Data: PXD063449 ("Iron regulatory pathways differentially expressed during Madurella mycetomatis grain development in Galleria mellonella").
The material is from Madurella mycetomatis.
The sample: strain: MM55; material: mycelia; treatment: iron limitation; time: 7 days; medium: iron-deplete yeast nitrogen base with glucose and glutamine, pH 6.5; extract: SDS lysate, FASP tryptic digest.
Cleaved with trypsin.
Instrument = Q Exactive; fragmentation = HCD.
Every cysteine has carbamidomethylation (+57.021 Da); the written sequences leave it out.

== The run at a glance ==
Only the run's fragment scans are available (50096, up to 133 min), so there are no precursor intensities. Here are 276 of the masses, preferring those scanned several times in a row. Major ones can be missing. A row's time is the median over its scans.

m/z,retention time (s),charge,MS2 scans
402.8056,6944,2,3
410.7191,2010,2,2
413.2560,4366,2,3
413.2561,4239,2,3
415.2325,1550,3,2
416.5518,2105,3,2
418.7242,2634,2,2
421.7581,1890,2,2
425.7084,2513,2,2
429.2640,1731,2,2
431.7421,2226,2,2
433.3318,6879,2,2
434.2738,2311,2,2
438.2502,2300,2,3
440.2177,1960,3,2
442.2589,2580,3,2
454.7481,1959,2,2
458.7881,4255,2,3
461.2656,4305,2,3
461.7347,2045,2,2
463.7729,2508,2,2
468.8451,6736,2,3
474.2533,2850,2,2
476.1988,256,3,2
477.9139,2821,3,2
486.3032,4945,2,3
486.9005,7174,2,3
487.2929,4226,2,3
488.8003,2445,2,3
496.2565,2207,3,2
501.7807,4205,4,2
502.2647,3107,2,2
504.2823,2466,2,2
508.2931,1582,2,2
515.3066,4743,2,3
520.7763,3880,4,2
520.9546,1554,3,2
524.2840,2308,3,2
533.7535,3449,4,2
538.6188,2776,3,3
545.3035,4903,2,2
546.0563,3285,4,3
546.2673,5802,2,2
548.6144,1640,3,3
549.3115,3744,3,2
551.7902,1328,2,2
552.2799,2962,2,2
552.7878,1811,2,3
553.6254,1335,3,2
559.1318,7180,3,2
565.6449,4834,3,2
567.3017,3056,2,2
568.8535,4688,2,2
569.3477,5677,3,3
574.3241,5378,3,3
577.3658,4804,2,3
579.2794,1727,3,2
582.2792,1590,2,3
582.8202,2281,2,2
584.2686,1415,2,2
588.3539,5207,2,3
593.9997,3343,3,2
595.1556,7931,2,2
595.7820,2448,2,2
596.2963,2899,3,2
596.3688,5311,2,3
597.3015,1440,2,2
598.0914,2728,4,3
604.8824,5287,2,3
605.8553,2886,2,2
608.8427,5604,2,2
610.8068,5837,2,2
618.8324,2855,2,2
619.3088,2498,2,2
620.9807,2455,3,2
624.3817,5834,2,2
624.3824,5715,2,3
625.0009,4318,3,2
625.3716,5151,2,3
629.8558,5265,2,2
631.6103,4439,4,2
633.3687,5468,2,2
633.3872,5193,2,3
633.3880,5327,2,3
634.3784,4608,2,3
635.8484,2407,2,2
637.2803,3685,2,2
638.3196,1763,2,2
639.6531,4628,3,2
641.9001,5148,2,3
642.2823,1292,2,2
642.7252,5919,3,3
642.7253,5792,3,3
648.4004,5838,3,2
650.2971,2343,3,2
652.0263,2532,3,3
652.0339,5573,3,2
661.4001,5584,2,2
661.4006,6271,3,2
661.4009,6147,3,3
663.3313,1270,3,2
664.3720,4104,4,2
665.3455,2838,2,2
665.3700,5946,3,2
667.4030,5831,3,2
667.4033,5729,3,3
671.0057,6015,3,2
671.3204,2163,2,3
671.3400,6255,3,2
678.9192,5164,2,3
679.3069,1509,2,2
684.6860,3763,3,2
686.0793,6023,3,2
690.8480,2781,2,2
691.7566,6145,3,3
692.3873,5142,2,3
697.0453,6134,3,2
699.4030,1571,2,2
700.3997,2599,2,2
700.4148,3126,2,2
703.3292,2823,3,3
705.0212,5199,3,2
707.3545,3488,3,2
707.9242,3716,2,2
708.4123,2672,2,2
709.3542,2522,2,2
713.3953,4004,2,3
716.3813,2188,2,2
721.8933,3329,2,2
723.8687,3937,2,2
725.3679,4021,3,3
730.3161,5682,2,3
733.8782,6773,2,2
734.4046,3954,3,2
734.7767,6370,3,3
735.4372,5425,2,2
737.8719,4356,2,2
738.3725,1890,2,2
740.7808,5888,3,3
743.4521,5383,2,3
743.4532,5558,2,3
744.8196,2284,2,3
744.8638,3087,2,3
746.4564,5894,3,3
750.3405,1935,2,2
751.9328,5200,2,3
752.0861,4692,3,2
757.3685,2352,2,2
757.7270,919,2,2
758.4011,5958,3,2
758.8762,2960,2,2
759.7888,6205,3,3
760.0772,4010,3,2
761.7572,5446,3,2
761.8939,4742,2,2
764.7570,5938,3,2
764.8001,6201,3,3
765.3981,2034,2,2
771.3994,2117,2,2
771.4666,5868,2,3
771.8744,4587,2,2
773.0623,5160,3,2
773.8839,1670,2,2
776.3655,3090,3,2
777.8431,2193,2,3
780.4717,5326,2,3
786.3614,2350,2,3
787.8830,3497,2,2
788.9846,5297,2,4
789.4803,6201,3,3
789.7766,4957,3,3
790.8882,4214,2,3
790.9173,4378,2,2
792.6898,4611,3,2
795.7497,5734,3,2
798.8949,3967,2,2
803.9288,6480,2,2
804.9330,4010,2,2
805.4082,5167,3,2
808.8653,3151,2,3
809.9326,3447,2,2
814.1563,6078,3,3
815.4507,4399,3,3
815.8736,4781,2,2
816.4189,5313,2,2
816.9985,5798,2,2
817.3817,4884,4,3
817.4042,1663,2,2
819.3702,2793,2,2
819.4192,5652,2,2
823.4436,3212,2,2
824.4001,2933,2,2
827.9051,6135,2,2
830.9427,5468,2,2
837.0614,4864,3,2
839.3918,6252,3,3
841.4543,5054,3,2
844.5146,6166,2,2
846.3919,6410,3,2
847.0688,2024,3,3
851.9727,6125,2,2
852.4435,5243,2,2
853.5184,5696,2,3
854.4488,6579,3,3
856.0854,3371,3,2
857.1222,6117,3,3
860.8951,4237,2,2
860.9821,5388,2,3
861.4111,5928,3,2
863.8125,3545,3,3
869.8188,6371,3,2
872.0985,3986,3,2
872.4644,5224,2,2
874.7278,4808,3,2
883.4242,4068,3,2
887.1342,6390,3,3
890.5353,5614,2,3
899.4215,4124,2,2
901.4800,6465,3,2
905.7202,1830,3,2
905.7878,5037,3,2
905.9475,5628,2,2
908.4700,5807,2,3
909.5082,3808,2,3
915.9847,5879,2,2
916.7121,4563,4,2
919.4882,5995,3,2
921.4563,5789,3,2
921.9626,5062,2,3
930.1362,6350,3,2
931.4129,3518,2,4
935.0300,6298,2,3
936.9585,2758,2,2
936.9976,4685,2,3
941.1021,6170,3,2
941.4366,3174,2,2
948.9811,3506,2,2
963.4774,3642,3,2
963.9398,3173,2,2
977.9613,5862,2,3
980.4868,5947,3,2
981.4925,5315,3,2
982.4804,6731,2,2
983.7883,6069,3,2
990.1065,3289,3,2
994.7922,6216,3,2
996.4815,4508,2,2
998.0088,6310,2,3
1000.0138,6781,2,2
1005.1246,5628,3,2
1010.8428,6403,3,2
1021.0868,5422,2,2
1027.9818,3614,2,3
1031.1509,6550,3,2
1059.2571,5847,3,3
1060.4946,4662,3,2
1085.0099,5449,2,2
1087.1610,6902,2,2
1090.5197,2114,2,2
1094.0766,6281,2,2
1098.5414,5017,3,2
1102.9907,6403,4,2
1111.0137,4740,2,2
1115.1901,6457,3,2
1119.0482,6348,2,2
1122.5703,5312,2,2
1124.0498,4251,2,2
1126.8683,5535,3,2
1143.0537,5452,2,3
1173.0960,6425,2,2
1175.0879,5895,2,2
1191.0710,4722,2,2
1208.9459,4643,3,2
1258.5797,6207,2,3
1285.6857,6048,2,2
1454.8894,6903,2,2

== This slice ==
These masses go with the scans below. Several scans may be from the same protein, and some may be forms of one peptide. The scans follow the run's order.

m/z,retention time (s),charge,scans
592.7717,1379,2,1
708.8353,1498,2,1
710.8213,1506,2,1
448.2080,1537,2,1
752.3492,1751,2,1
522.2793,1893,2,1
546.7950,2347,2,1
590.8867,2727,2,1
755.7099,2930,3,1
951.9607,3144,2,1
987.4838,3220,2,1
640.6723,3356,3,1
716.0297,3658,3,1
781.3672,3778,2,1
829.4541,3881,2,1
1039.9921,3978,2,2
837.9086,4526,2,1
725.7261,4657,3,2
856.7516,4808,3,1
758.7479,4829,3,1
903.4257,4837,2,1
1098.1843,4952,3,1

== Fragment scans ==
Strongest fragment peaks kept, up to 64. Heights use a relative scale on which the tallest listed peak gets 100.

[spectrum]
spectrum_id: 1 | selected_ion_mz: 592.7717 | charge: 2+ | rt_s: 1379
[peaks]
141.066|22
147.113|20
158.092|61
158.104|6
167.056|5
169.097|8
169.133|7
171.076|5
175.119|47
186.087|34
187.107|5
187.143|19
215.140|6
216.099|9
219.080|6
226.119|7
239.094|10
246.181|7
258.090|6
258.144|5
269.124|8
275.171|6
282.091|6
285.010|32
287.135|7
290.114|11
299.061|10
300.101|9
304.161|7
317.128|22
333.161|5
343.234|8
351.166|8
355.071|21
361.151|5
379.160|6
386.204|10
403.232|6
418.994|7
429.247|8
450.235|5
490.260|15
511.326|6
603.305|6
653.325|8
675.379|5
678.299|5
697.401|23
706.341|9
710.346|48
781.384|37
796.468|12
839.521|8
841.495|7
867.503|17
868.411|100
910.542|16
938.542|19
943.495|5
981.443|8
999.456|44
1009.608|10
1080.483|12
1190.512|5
Candidate peptides: {"NAMSAGYSVER": 0.99}
Source protein: Pyrimidine-specific carbamoyl phosphate synthase-aspartate carbamoyl transferase (MMYC01_201865, A0A175WE74)
Fragment matches:
a2: 158.092
internal SV-18: 169.097
y1: 175.119
b2: 186.087
internal SV: 187.107
internal SAG: 216.099
internal MS: 219.080
y2-17: 287.135
internal AMS: 290.114
b3-17: 300.101
y2: 304.161
b3: 317.128
internal AMSA: 361.151
internal SAGY: 379.160
y3-17: 386.204
y3: 403.232
y4: 490.260
y5: 653.325
y6: 710.346
y7: 781.384
y8: 868.411
y9-18: 981.443
y9: 999.456

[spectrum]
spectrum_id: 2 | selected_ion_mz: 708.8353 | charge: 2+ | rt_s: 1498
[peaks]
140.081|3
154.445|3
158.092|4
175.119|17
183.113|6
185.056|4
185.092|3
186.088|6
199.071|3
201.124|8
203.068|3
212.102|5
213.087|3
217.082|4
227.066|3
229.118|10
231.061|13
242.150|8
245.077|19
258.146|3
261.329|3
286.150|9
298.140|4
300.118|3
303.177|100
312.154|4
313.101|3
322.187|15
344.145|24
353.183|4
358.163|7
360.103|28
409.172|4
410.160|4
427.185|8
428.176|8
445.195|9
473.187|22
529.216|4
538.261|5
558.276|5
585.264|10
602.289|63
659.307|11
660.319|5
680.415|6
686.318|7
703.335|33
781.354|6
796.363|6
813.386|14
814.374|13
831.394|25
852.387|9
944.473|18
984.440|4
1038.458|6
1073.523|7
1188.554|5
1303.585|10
Candidate peptides: {"IDDELQTPSDQR": 0.99}
Source protein: Pyrimidine-specific carbamoyl phosphate synthase-aspartate carbamoyl transferase (MMYC01_201865, A0A175WE74)
Fragment matches:
y1-17: 158.092
y1: 175.119
internal SD-18: 185.056
internal PS: 185.092
a2: 201.124
internal SD: 203.068
internal DE-28: 217.082
internal DE-18: 227.066
b2: 229.118
internal DD: 231.061
internal LQ: 242.150
internal DE: 245.077
y2-17: 286.150
internal PSD: 300.118
y2: 303.177
b3: 344.145
internal DEL: 358.163
internal DDE: 360.103
internal PSDQ: 428.176
a4: 445.195
b4: 473.187
y5-17: 585.264
y5: 602.289
y6: 703.335
y7-18: 813.386
y7-17: 814.374
y7: 831.394
y8: 944.473
y9: 1073.523
y10: 1188.554
y11: 1303.585

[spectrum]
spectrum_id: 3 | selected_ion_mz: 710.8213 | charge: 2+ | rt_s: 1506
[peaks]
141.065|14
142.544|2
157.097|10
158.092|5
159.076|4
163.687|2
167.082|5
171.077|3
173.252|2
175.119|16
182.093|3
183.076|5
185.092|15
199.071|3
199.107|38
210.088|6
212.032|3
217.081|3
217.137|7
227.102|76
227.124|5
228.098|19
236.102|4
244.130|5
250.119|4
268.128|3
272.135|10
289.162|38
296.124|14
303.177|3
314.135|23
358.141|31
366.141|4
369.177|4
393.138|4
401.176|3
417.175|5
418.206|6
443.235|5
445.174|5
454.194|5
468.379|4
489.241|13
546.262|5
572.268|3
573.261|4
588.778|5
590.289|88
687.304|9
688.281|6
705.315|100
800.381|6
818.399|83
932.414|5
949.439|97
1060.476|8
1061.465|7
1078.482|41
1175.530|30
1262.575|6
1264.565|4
Candidate peptides: {"GTSPEMIDTAENR": 0.99}
Source protein: Pyrimidine-specific carbamoyl phosphate synthase-aspartate carbamoyl transferase (MMYC01_201865, A0A175WE74)
Fragment matches:
b2-18: 141.065
internal SP-28: 157.097
y1-17: 158.092
b2: 159.076
internal SP-18: 167.082
y1: 175.119
internal SP: 185.092
internal DT-18: 199.071
internal PE-28: 199.107
internal DT: 217.081
internal PE: 227.102
b3-18: 228.098
y2-17: 272.135
y2: 289.162
internal SPE-18: 296.124
internal SPE: 314.135
internal PEM: 358.141
y3-17: 401.176
y3: 418.206
internal SPEM: 445.174
b5-18: 454.194
y4: 489.241
y5-17: 573.261
y5: 590.289
y6-18: 687.304
y6: 705.315
y7: 818.399
y8: 949.439
y9-18: 1060.476
y9-17: 1061.465
y9: 1078.482
y10: 1175.530
y11: 1262.575

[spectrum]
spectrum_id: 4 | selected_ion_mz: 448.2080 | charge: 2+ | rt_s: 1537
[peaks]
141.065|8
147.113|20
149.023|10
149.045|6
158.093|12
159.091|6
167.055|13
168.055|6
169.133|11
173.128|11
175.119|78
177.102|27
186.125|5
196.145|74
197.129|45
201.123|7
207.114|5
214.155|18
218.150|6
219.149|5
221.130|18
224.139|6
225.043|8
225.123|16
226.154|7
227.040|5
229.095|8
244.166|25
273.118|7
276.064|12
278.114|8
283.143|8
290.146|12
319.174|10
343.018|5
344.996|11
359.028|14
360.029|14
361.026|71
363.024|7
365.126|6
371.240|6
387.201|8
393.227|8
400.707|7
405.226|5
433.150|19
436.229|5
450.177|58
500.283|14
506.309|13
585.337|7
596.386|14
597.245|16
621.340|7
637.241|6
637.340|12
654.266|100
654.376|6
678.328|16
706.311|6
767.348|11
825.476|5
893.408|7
Candidate peptides: {"QLGFCDR": 0.99}
Source protein: Pyrimidine-specific carbamoyl phosphate synthase-aspartate carbamoyl transferase (MMYC01_201865, A0A175WE74)
Fragment matches:
y1-17: 158.093
y1: 175.119
a2: 214.155
b2-18: 224.139
b2-17: 225.123
y2-17: 273.118
y2: 290.146
internal GFC: 365.126
y3-17: 433.150
y3: 450.177
y4: 597.245
y5-17: 637.241
y5: 654.266
y6: 767.348

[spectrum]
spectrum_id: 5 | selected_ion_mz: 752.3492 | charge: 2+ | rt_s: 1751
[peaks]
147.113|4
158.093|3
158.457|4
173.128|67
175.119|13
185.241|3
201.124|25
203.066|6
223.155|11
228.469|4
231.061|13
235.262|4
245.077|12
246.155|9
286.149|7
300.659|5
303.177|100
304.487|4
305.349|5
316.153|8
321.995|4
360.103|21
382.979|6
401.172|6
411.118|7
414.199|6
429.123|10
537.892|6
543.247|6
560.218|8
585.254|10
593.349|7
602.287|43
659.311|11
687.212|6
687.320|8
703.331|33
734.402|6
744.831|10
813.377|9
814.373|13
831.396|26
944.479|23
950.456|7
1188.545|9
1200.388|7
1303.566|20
Against scan 2, the neutral mass is about 87.03 Da heavier. Shared peaks include scan 2's y1, y2, y5, y6, y7, y8, y10 and y11. Moved by the same mass: scan 2's b2 to 316.153 (b3 here), b4 to 560.218 (b5 here).
Candidate peptides: {"SIDDELQTPSDQR": 0.99}
Source protein: Pyrimidine-specific carbamoyl phosphate synthase-aspartate carbamoyl transferase (MMYC01_201865, A0A175WE74)
Fragment matches:
y1-17: 158.093
a2: 173.128
y1: 175.119
b2: 201.124
internal SD: 203.066
internal DD: 231.061
internal DE: 245.077
y2-17: 286.149
y2: 303.177
b3: 316.153
internal DDE: 360.103
y3-17: 401.172
internal QTPS: 414.199
b5: 560.218
y5-17: 585.254
y5: 602.287
y6: 703.331
y7-18: 813.377
y7-17: 814.373
y7: 831.396
y8: 944.479
y10: 1188.545
y11: 1303.566

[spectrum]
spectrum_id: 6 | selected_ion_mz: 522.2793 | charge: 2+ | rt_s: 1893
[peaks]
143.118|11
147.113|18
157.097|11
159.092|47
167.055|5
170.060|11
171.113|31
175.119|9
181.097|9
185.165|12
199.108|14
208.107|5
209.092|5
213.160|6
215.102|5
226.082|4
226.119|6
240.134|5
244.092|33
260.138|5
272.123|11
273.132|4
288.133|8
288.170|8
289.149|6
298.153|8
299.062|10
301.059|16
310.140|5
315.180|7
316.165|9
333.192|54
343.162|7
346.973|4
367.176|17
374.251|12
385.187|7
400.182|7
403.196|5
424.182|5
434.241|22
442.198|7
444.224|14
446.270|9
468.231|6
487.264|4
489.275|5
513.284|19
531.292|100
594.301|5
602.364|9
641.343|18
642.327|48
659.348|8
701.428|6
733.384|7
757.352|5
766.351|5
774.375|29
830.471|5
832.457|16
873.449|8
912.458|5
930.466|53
Candidate peptides: {"IGVDQPTWK": 0.99}
Source protein: Pyrimidine-specific carbamoyl phosphate synthase-aspartate carbamoyl transferase (MMYC01_201865, A0A175WE74)
Fragment matches:
a2: 143.118
y1: 147.113
internal GV: 157.097
imm(W): 159.092
b2: 171.113
internal PT-18: 181.097
internal PT: 199.108
internal VD: 215.102
internal QP: 226.119
internal DQ: 244.092
internal TW-28: 260.138
internal GVD: 272.123
internal TW: 288.133
y2-18: 315.180
y2-17: 316.165
y2: 333.192
internal VDQ: 343.162
internal PTW-18: 367.176
internal PTW: 385.187
internal GVDQ: 400.182
y3: 434.241
y4-18: 513.284
y4: 531.292
y5-18: 641.343
y5-17: 642.327
y5: 659.348
y6-17: 757.352
y6: 774.375
y7: 873.449
y8-18: 912.458
y8: 930.466
Further peaks fit a co-eluting peptide: WSTDDEEVLDKAR, charge 3, m/z 521.91; its peaks: y1 175.119, y3 374.251, y4 489.275, y5 602.364, y6 701.428, y7 830.471

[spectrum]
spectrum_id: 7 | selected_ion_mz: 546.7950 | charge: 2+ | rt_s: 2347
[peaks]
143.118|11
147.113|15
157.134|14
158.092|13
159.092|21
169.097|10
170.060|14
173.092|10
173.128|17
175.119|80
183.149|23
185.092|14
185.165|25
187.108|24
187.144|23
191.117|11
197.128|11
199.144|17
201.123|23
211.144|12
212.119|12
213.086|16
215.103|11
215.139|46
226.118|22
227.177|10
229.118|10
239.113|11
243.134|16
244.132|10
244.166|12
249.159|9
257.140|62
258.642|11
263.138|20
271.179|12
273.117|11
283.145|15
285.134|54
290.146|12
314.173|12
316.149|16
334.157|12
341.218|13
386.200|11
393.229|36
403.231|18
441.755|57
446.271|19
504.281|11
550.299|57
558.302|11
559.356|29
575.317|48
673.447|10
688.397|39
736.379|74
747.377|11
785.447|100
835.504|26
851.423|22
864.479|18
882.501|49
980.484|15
Candidate peptides: {"IDKWFLDR": 0.99}
Source protein: Pyrimidine-specific carbamoyl phosphate synthase-aspartate carbamoyl transferase (MMYC01_201865, A0A175WE74)
Fragment matches:
y1-17: 158.092
imm(W): 159.092
y1: 175.119
a2: 201.123
b2: 229.118
y2-17: 273.117
y2: 290.146
y3-17: 386.200
y3: 403.231
y4: 550.299
y5: 736.379
y6: 864.479

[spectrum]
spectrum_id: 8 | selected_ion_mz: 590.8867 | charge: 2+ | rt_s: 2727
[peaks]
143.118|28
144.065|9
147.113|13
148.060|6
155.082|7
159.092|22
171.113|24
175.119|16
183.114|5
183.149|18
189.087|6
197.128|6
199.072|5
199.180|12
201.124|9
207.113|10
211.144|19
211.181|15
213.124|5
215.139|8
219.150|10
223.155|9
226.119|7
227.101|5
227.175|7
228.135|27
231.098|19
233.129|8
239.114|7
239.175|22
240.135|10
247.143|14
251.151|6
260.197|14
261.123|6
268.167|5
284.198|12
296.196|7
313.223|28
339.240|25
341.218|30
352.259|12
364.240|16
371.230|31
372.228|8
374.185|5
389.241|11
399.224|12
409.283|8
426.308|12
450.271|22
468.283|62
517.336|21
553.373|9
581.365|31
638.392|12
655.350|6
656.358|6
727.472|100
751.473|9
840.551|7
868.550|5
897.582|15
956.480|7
Candidate peptides: {"LGLGIPLKEIK": 0.99}
Source protein: Pyrimidine-specific carbamoyl phosphate synthase-aspartate carbamoyl transferase (MMYC01_201865, A0A175WE74)
Fragment matches:
a2: 143.118
y1: 147.113
b2: 171.113
internal GLG: 228.135
y2: 260.197
internal GIP: 268.167
b3: 284.198
a4: 313.223
internal PLK: 339.240
b4: 341.218
y6^2+: 364.240
y3-18: 371.230
y3: 389.241
internal PLKE: 468.283
y4: 517.336
internal PLKEI: 581.365
y6: 727.472
y7: 840.551
y8: 897.582

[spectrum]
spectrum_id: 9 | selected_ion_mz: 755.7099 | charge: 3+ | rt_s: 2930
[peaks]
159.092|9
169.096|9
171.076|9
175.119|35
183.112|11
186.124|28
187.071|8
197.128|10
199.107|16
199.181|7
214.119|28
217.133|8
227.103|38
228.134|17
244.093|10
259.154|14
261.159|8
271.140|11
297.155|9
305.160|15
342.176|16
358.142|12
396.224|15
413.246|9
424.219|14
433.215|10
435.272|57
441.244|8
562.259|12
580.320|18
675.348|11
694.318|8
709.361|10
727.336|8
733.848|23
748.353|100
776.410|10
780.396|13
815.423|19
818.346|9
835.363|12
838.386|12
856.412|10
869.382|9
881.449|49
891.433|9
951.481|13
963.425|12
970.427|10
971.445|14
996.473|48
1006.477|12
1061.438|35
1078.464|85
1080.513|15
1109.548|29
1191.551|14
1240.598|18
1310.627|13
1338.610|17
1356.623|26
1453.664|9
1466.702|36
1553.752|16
Candidate peptides: {"AGVNVLGTSPEMIDTAENRYK": 0.99}
Source protein: Pyrimidine-specific carbamoyl phosphate synthase-aspartate carbamoyl transferase (MMYC01_201865, A0A175WE74)
Fragment matches:
b3: 228.134
internal GVN: 271.140
b4: 342.176
internal PEM: 358.142
b5-17: 424.219
b5: 441.244
y4: 580.320
y5: 709.361
y12^2+: 733.848
y6: 780.396
y15^2+: 856.412
y7: 881.449
y8: 996.473
y9: 1109.548
y10: 1240.598
y12: 1466.702

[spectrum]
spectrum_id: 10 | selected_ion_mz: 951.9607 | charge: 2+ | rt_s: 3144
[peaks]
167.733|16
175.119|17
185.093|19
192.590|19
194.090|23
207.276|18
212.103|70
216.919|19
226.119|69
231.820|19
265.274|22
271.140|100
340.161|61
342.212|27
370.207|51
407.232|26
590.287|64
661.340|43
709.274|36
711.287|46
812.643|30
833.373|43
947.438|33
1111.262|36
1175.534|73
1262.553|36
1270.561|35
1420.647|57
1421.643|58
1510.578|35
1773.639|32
Compared with scan 3, this peptide measures about 482.28 Da heavier. Shared peaks include that scan's y1, y5, y10 and y11.
Candidate peptides: {"GVNVLGTSPEMIDTAENR": 0.90}
Source protein: Pyrimidine-specific carbamoyl phosphate synthase-aspartate carbamoyl transferase (MMYC01_201865, A0A175WE74)
Fragment matches:
y1: 175.119
b3: 271.140
a4: 342.212
b4: 370.207
y5: 590.287
y10: 1175.534
y11: 1262.553
y13: 1420.647
y13 iso1: 1421.643

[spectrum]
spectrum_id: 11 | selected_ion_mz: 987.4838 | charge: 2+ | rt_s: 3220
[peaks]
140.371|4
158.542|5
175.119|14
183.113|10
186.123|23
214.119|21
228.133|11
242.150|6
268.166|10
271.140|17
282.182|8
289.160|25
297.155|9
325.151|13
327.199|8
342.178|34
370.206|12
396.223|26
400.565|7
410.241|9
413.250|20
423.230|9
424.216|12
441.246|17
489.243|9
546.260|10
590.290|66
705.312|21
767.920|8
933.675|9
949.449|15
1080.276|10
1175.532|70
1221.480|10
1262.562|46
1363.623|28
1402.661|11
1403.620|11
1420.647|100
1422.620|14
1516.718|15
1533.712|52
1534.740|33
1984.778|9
Compared with scan 10, this peptide measures about 71.05 Da heavier. Shared peaks include scan 10's y1, y5, y10, y11 and y13. Moved by the same mass: scan 10's b3 to 342.178 (b4 here), b4 to 441.246 (b5 here).
Candidate peptides: {"AGVNVLGTSPEMIDTAENR": 0.99}
Source protein: Pyrimidine-specific carbamoyl phosphate synthase-aspartate carbamoyl transferase (MMYC01_201865, A0A175WE74)
Fragment matches:
y1: 175.119
internal VN-28: 186.123
internal VN: 214.119
b3: 228.133
internal GVN: 271.140
y2: 289.160
b4-17: 325.151
b4: 342.178
internal GVNV: 370.206
a5: 413.250
b5-18: 423.230
b5-17: 424.216
b5: 441.246
y4: 489.243
y5: 590.290
y6: 705.312
y8: 949.449
y10: 1175.532
y11: 1262.562
y12: 1363.623
y13-17: 1403.620
y13: 1420.647
y14-17: 1516.718
y14: 1533.712

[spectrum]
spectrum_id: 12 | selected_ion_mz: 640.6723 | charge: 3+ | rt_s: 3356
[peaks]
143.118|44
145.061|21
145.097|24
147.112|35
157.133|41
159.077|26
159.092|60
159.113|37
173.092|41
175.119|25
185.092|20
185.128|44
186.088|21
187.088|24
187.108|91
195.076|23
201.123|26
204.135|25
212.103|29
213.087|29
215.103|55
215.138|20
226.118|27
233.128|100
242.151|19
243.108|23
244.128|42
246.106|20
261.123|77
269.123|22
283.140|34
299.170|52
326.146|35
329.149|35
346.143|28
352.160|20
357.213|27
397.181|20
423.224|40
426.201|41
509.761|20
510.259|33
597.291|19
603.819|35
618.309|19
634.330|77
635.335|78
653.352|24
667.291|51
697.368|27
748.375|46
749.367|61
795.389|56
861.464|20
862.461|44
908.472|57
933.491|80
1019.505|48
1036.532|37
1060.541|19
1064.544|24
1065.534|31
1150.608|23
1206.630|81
Candidate peptides: {"GGQTALSVGIQLKDEFEK": 0.99}
Source protein: Pyrimidine-specific carbamoyl phosphate synthase-aspartate carbamoyl transferase (MMYC01_201865, A0A175WE74)
Fragment matches:
y1: 147.112
internal SVG-18: 226.118
b3: 243.108
internal SVG: 244.128
internal GIQ: 299.170
b4-18: 326.146
internal LKD: 357.213
b5-18: 397.181
y3: 423.224
y8-18^2+: 509.761
b6-18: 510.259
b7-18: 597.291
y10^2+: 603.819
y11^2+: 653.352
y5: 667.291
y6: 795.389
y7: 908.472
y8-17: 1019.505
y8: 1036.532
y10: 1206.630

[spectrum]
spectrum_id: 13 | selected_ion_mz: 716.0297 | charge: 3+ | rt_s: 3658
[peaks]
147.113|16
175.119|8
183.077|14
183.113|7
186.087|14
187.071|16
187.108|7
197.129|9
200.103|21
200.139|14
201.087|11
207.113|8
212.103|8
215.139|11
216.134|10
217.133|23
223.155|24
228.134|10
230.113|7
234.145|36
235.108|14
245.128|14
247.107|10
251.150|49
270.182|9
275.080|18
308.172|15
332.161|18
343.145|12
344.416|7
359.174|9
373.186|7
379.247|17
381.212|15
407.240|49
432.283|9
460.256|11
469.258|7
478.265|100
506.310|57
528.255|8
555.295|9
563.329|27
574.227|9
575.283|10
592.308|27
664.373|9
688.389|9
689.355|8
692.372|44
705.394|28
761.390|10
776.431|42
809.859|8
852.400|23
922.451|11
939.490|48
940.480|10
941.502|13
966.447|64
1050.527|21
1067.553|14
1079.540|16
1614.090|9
Candidate peptides: {"HLGVVGECNIQYALNPFSK": 0.99}
Source protein: Pyrimidine-specific carbamoyl phosphate synthase-aspartate carbamoyl transferase (MMYC01_201865, A0A175WE74)
Fragment matches:
y1: 147.113
internal GE: 187.071
internal NI-28: 200.139
internal YA-28: 207.113
internal NP: 212.103
y2-18: 216.134
internal PF-28: 217.133
a2: 223.155
internal NI: 228.134
y2: 234.145
internal YA: 235.108
internal PF: 245.128
b2: 251.150
internal LGV: 270.182
internal CN: 275.080
b3: 308.172
internal PFS: 332.161
internal NPF: 359.174
a4: 379.247
y3: 381.212
b4: 407.240
y4-18: 460.256
y4: 478.265
b5: 506.310
b6: 563.329
y5-17: 575.283
y5: 592.308
a7: 664.373
b7: 692.372
y6: 705.394
y7: 776.431
b8: 852.400
y8: 939.490
b9: 966.447
y9-17: 1050.527
y9: 1067.553
b10: 1079.540

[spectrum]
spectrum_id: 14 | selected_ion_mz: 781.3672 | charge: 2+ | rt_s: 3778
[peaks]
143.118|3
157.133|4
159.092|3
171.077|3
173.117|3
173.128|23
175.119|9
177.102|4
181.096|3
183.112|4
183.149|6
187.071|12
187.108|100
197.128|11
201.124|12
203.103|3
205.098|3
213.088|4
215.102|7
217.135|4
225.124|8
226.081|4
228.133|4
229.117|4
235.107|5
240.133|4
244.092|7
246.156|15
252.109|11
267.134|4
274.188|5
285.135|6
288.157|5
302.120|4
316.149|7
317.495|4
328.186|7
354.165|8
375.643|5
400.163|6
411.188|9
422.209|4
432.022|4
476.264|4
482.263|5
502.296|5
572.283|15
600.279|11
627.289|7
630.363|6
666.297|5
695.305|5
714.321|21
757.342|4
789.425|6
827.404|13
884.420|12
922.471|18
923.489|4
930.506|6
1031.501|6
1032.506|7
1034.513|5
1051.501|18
Candidate peptides: {"SIDFHNLGFNETPA": 0.99}
Source protein: Pyrimidine-specific carbamoyl phosphate synthase-aspartate carbamoyl transferase (MMYC01_201865, A0A175WE74)
Fragment matches:
a2: 173.128
b2-18: 183.112
y2: 187.108
b2: 201.124
y3: 288.157
b3: 316.149
internal DFH: 400.163
a5: 572.283
b5: 600.279
b6: 714.321
b7: 827.404
b8: 884.420
b9: 1031.501
b9 iso1: 1032.506

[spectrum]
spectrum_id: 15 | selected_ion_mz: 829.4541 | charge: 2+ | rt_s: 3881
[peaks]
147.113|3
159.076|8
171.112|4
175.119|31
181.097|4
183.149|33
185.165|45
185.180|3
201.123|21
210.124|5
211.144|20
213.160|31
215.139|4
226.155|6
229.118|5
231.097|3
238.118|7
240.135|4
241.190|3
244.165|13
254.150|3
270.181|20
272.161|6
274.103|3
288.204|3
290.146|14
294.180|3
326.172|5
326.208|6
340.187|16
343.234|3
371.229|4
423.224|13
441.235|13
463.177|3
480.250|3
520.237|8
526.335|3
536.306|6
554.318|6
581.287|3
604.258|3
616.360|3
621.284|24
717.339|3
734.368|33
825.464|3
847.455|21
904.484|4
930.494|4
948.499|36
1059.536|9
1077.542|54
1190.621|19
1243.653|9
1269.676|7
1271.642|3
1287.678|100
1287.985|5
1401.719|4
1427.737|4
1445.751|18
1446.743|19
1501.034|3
Candidate peptides: {"VLGTPIETIITTEDR": 0.99}
Source protein: Pyrimidine-specific carbamoyl phosphate synthase-aspartate carbamoyl transferase (MMYC01_201865, A0A175WE74)
Fragment matches:
internal GT: 159.076
internal LG: 171.112
y1: 175.119
internal PI-28: 183.149
a2: 185.165
internal PI: 211.144
b2: 213.160
internal TI: 215.139
internal ET: 231.097
internal LGT-18: 254.150
b3: 270.181
internal LGT: 272.161
y2: 290.146
internal PIE: 340.187
a4: 343.234
b4: 371.229
internal TPIE: 441.235
y4: 520.237
internal PIETI: 554.318
y5-17: 604.258
y5: 621.284
y6-17: 717.339
y6: 734.368
y7: 847.455
y8-18: 930.494
y8: 948.499
y9-18: 1059.536
y9: 1077.542
y10: 1190.621
y11-18: 1269.676
y11: 1287.678
y13-18: 1427.737
y13: 1445.751
y13 iso1: 1446.743

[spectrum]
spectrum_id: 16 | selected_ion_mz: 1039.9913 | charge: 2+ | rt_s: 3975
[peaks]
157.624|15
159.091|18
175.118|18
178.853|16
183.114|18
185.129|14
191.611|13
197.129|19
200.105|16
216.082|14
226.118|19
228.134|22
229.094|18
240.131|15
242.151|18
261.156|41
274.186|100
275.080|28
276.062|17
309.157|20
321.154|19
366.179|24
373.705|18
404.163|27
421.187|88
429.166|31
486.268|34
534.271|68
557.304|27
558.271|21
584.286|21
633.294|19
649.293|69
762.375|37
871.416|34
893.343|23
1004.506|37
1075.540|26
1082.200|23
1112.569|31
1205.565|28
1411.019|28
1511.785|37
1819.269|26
Candidate peptides: {"GGLGSGFANNEAELLDLCNK": 0.90}
Source protein: Pyrimidine-specific carbamoyl phosphate synthase-aspartate carbamoyl transferase (MMYC01_201865, A0A175WE74)
Fragment matches:
b3: 228.134
y2: 261.156
y3-17: 404.163
y3: 421.187
y4: 534.271
b7-18: 558.271
y5: 649.293
y6: 762.375
y8: 1004.506
y9: 1075.540

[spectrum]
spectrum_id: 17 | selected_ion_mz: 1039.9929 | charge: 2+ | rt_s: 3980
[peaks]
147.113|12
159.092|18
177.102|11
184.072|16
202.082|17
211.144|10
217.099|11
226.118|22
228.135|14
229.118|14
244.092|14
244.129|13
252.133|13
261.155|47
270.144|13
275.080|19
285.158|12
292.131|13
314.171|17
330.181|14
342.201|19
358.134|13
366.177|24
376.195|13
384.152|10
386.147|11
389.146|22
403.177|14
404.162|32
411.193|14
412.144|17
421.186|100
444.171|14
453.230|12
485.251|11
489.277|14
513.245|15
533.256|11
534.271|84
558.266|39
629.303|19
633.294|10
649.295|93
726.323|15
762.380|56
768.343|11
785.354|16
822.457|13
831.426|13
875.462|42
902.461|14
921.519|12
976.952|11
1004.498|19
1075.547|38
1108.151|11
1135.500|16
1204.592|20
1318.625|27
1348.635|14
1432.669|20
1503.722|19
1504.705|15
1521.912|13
The same precursor as scan 16 and at about the same time. The peaks in common include scan 16's b3, y2, y3, y4, y5, y6, y8 and y9.
Candidate peptides: {"GGLGSGFANNEAELLDLCNK": 0.99}
Source protein: Pyrimidine-specific carbamoyl phosphate synthase-aspartate carbamoyl transferase (MMYC01_201865, A0A175WE74)
Fragment matches:
y1: 147.113
internal GSG-18: 184.072
internal GSG: 202.082
b3: 228.135
internal LD: 229.118
internal NE: 244.092
y2-17: 244.129
y2: 261.155
internal CN: 275.080
b4: 285.158
internal SGF: 292.131
internal AEL: 314.171
internal LLD: 342.201
internal NNE: 358.134
internal DLC: 389.146
y3-18: 403.177
y3-17: 404.162
b6-18: 411.193
y3: 421.186
internal NEAE: 444.171
y4: 534.271
b7-18: 558.266
b8-18: 629.303
y5: 649.295
y6: 762.380
y7: 875.462
y8: 1004.498
y9: 1075.547
y10: 1204.592
y11: 1318.625
y12: 1432.669
y13: 1503.722

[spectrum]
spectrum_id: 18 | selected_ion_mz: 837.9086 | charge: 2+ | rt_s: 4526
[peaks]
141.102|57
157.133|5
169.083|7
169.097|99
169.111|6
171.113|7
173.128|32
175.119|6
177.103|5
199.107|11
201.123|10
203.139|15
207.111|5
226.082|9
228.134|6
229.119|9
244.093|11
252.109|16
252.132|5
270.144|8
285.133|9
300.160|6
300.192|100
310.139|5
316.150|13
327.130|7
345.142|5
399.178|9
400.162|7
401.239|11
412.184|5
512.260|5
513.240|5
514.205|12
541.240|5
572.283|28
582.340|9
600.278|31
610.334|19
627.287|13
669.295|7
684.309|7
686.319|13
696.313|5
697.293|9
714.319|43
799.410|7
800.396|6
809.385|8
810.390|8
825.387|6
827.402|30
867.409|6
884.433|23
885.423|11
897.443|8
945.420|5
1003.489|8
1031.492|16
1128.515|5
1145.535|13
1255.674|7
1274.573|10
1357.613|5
Against scan 14, the neutral mass is about 113.08 Da heavier. The peaks in common include that scan's b2, b3, b5, b6, b7, b8 and b9. Shifted by that mass: that scan's y2 to 300.192 (y3 here), y3 to 401.239 (y4 here).
Candidate peptides: {"SIDFHNLGFNETPAL": 0.99}
Source protein: Pyrimidine-specific carbamoyl phosphate synthase-aspartate carbamoyl transferase (MMYC01_201865, A0A175WE74)
Fragment matches:
internal PA-28: 141.102
internal PA: 169.097
internal LG: 171.113
a2: 173.128
internal TP: 199.107
b2: 201.123
y2: 203.139
internal NE-18: 226.082
internal NL: 228.134
internal ID: 229.119
internal NE: 244.093
internal HN: 252.109
internal TPA-18: 252.132
internal TPA: 270.144
internal FH: 285.133
y3: 300.192
b3: 316.150
internal NET-18: 327.130
internal NET: 345.142
internal FHN: 399.178
internal DFH: 400.162
y4: 401.239
internal FHNL: 512.260
internal IDFH: 513.240
internal DFHN: 514.205
a5: 572.283
b5: 600.278
b6-18: 696.313
b6-17: 697.293
b6: 714.319
a7: 799.410
b7-18: 809.385
b7-18 iso1: 810.390
b7: 827.402
b8: 884.433
b9: 1031.492
b10-17: 1128.515
b10: 1145.535
b11: 1274.573
b12-18: 1357.613

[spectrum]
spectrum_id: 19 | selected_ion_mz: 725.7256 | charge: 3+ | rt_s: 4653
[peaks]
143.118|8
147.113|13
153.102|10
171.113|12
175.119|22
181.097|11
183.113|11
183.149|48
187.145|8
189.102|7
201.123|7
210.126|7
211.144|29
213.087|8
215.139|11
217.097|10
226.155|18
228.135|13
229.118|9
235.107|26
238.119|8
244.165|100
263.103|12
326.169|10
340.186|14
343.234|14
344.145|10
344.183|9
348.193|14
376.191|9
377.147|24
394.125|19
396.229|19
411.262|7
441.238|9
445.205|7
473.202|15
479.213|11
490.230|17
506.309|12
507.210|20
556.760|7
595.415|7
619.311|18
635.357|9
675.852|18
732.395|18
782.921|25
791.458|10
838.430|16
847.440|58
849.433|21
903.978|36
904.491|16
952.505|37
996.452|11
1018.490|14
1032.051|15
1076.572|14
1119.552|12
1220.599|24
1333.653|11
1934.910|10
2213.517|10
Candidate peptides: {"LGTPIETIITTEDRELFAR": 0.99}
Source protein: Pyrimidine-specific carbamoyl phosphate synthase-aspartate carbamoyl transferase (MMYC01_201865, A0A175WE74)
Fragment matches:
a2: 143.118
b2-18: 153.102
b2: 171.113
y1: 175.119
internal PI-28: 183.149
internal TI-28: 187.145
internal PI: 211.144
internal TI: 215.139
a3: 244.165
internal IET-18: 326.169
internal PIE: 340.186
internal IET: 344.183
y6^2+: 396.229
y4: 506.309
y10^2+: 619.311
y5: 635.357
y11^2+: 675.852
y12^2+: 732.395
y13^2+: 782.921
y6: 791.458
y14-18^2+: 838.430
y14^2+: 847.440
y15^2+: 903.978
y16^2+: 952.505
y8-17: 1018.490
y9-17: 1119.552
y10-17: 1220.599

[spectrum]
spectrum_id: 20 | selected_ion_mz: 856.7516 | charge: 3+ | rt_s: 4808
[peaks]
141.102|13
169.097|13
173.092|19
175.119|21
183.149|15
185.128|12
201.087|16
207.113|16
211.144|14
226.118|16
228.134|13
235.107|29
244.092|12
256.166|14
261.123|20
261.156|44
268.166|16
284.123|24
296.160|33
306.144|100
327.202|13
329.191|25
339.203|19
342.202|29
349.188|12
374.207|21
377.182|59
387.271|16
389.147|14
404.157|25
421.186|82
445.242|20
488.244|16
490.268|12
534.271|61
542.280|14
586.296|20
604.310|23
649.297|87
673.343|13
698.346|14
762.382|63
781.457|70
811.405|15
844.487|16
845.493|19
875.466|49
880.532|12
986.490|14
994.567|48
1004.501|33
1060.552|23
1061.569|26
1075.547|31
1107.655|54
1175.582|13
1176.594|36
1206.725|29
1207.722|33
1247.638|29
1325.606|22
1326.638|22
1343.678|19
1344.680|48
Against scan 17, the neutral mass is about 489.26 Da heavier. Shared peaks include that scan's y2, y3, y4, y5, y6, y7, y8 and y9.
Candidate peptides: {"AAYALGGLGSGFANNEAELLDLCNK": 0.99}
Source protein: Pyrimidine-specific carbamoyl phosphate synthase-aspartate carbamoyl transferase (MMYC01_201865, A0A175WE74)
Fragment matches:
internal LGG: 228.134
y2: 261.156
b3: 306.144
internal LLD: 342.202
a4: 349.188
b4: 377.182
internal DLC: 389.147
y3-17: 404.157
y3: 421.186
b5: 490.268
y4: 534.271
b7-18: 586.296
b7: 604.310
y5: 649.297
y6: 762.382
y7: 875.466
y8-18: 986.490
y8: 1004.501
y9: 1075.547

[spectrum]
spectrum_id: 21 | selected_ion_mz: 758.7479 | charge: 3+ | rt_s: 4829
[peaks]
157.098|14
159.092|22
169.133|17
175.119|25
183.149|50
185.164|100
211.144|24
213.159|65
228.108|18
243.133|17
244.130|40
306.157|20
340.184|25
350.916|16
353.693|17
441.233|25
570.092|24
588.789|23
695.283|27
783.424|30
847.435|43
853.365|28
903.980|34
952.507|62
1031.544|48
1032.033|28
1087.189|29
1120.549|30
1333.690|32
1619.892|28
Against scan 19, this peptide measures about 99.07 Da heavier. The peaks in common include that scan's y1, y14^2+, y15^2+ and y16^2+.
Candidate peptides: {"VLGTPIETIITTEDRELFAR": 0.90}
Source protein: Pyrimidine-specific carbamoyl phosphate synthase-aspartate carbamoyl transferase (MMYC01_201865, A0A175WE74)
Fragment matches:
y1: 175.119
internal PI-28: 183.149
a2: 185.164
internal PI: 211.144
b2: 213.159
internal IE: 243.133
internal PIE: 340.184
internal TPIE: 441.233
y14^2+: 847.435
y15^2+: 903.980
y16^2+: 952.507
y18^2+: 1031.544

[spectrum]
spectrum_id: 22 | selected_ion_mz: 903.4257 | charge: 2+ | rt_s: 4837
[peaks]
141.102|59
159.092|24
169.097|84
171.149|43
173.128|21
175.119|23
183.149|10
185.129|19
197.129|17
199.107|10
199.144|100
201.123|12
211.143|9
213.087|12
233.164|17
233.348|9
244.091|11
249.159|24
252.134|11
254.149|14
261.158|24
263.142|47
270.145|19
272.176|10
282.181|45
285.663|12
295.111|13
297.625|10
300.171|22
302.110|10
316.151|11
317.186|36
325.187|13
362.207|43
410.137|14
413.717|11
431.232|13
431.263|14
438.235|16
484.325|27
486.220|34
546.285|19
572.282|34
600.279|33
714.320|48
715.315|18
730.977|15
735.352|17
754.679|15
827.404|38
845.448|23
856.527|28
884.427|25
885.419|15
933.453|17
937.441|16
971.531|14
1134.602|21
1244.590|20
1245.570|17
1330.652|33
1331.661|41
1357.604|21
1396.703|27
Against scan 18, the neutral mass is about 131.03 Da heavier. Recurring here: that scan's b2, b3, b5, b6, b7 and b8. Shifted by that mass: that scan's y3 to 431.232 (y4 here).
Candidate peptides: {"SIDFHNLGFNETPALM": 0.99}
Source protein: Pyrimidine-specific carbamoyl phosphate synthase-aspartate carbamoyl transferase (MMYC01_201865, A0A175WE74)
Fragment matches:
a2: 173.128
b2: 201.123
y2: 263.142
b3: 316.151
y4: 431.232
a5: 572.282
b5: 600.279
b6: 714.320
b7: 827.404
b8: 884.427
b12-18: 1357.604

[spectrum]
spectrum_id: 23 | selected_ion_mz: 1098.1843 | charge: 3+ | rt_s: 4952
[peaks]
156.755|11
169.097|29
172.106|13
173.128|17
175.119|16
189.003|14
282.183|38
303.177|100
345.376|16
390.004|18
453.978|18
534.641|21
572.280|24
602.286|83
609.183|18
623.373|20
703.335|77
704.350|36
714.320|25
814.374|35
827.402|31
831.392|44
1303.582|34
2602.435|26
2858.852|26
Candidate peptides: {"SIDFHNLGFNETPALMSIDDELQTPSDQR via the M+2 peak": 0.90}
Source protein: Pyrimidine-specific carbamoyl phosphate synthase-aspartate carbamoyl transferase (MMYC01_201865, A0A175WE74)
Fragment matches:
internal PA: 169.097
a2: 173.128
y1: 175.119
internal PAL: 282.183
y2: 303.177
y5: 602.286
y6: 703.335
b6: 714.320
y7-17: 814.374
b7: 827.402
y7: 831.392
y11: 1303.582

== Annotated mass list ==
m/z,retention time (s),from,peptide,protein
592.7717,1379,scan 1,NAMSAGYSVER,Pyrimidine-specific carbamoyl phosphate synthase-aspartate carbamoyl transferase (A0A175WE74)
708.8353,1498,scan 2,IDDELQTPSDQR,Pyrimidine-specific carbamoyl phosphate synthase-aspartate carbamoyl transferase (A0A175WE74)
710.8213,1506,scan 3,GTSPEMIDTAENR,Pyrimidine-specific carbamoyl phosphate synthase-aspartate carbamoyl transferase (A0A175WE74)
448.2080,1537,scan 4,QLGFCDR,Pyrimidine-specific carbamoyl phosphate synthase-aspartate carbamoyl transferase (A0A175WE74)
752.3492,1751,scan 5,SIDDELQTPSDQR,Pyrimidine-specific carbamoyl phosphate synthase-aspartate carbamoyl transferase (A0A175WE74)
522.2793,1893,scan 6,IGVDQPTWK,Pyrimidine-specific carbamoyl phosphate synthase-aspartate carbamoyl transferase (A0A175WE74)
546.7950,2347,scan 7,IDKWFLDR,Pyrimidine-specific carbamoyl phosphate synthase-aspartate carbamoyl transferase (A0A175WE74)
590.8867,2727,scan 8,LGLGIPLKEIK,Pyrimidine-specific carbamoyl phosphate synthase-aspartate carbamoyl transferase (A0A175WE74)
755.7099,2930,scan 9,AGVNVLGTSPEMIDTAENRYK,Pyrimidine-specific carbamoyl phosphate synthase-aspartate carbamoyl transferase (A0A175WE74)
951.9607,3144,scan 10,GVNVLGTSPEMIDTAENR,Pyrimidine-specific carbamoyl phosphate synthase-aspartate carbamoyl transferase (A0A175WE74)
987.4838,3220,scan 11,AGVNVLGTSPEMIDTAENR,Pyrimidine-specific carbamoyl phosphate synthase-aspartate carbamoyl transferase (A0A175WE74)
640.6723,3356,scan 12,GGQTALSVGIQLKDEFEK,Pyrimidine-specific carbamoyl phosphate synthase-aspartate carbamoyl transferase (A0A175WE74)
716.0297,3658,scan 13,HLGVVGECNIQYALNPFSK,Pyrimidine-specific carbamoyl phosphate synthase-aspartate carbamoyl transferase (A0A175WE74)
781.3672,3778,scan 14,SIDFHNLGFNETPA,Pyrimidine-specific carbamoyl phosphate synthase-aspartate carbamoyl transferase (A0A175WE74)
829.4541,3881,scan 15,VLGTPIETIITTEDR,Pyrimidine-specific carbamoyl phosphate synthase-aspartate carbamoyl transferase (A0A175WE74)
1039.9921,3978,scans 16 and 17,GGLGSGFANNEAELLDLCNK,Pyrimidine-specific carbamoyl phosphate synthase-aspartate carbamoyl transferase (A0A175WE74)
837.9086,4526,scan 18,SIDFHNLGFNETPAL,Pyrimidine-specific carbamoyl phosphate synthase-aspartate carbamoyl transferase (A0A175WE74)
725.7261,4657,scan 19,LGTPIETIITTEDRELFAR,Pyrimidine-specific carbamoyl phosphate synthase-aspartate carbamoyl transferase (A0A175WE74)
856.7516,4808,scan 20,AAYALGGLGSGFANNEAELLDLCNK,Pyrimidine-specific carbamoyl phosphate synthase-aspartate carbamoyl transferase (A0A175WE74)
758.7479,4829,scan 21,VLGTPIETIITTEDRELFAR,Pyrimidine-specific carbamoyl phosphate synthase-aspartate carbamoyl transferase (A0A175WE74)
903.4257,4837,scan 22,SIDFHNLGFNETPALM,Pyrimidine-specific carbamoyl phosphate synthase-aspartate carbamoyl transferase (A0A175WE74)
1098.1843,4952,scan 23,SIDFHNLGFNETPALMSIDDELQTPSDQR via the M+2 peak,Pyrimidine-specific carbamoyl phosphate synthase-aspartate carbamoyl transferase (A0A175WE74)

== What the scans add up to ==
- Scans 1, 2, 3, 4, 5, 6, 7, 8, 9, 10, 11, 12, 13, 14, 15, 16, 17, 18, 19, 20, 21, 22 and 23: 22 peptides of Pyrimidine-specific carbamoyl phosphate synthase-aspartate carbamoyl transferase (MMYC01_201865, A0A175WE74). These scans cover residues 531-548, 553-572, 608-632, 710-728, 761-771, 835-863, 869-879, 886-893, 924-930, 1086-1106 and 1114-1122 of its 2245 residues.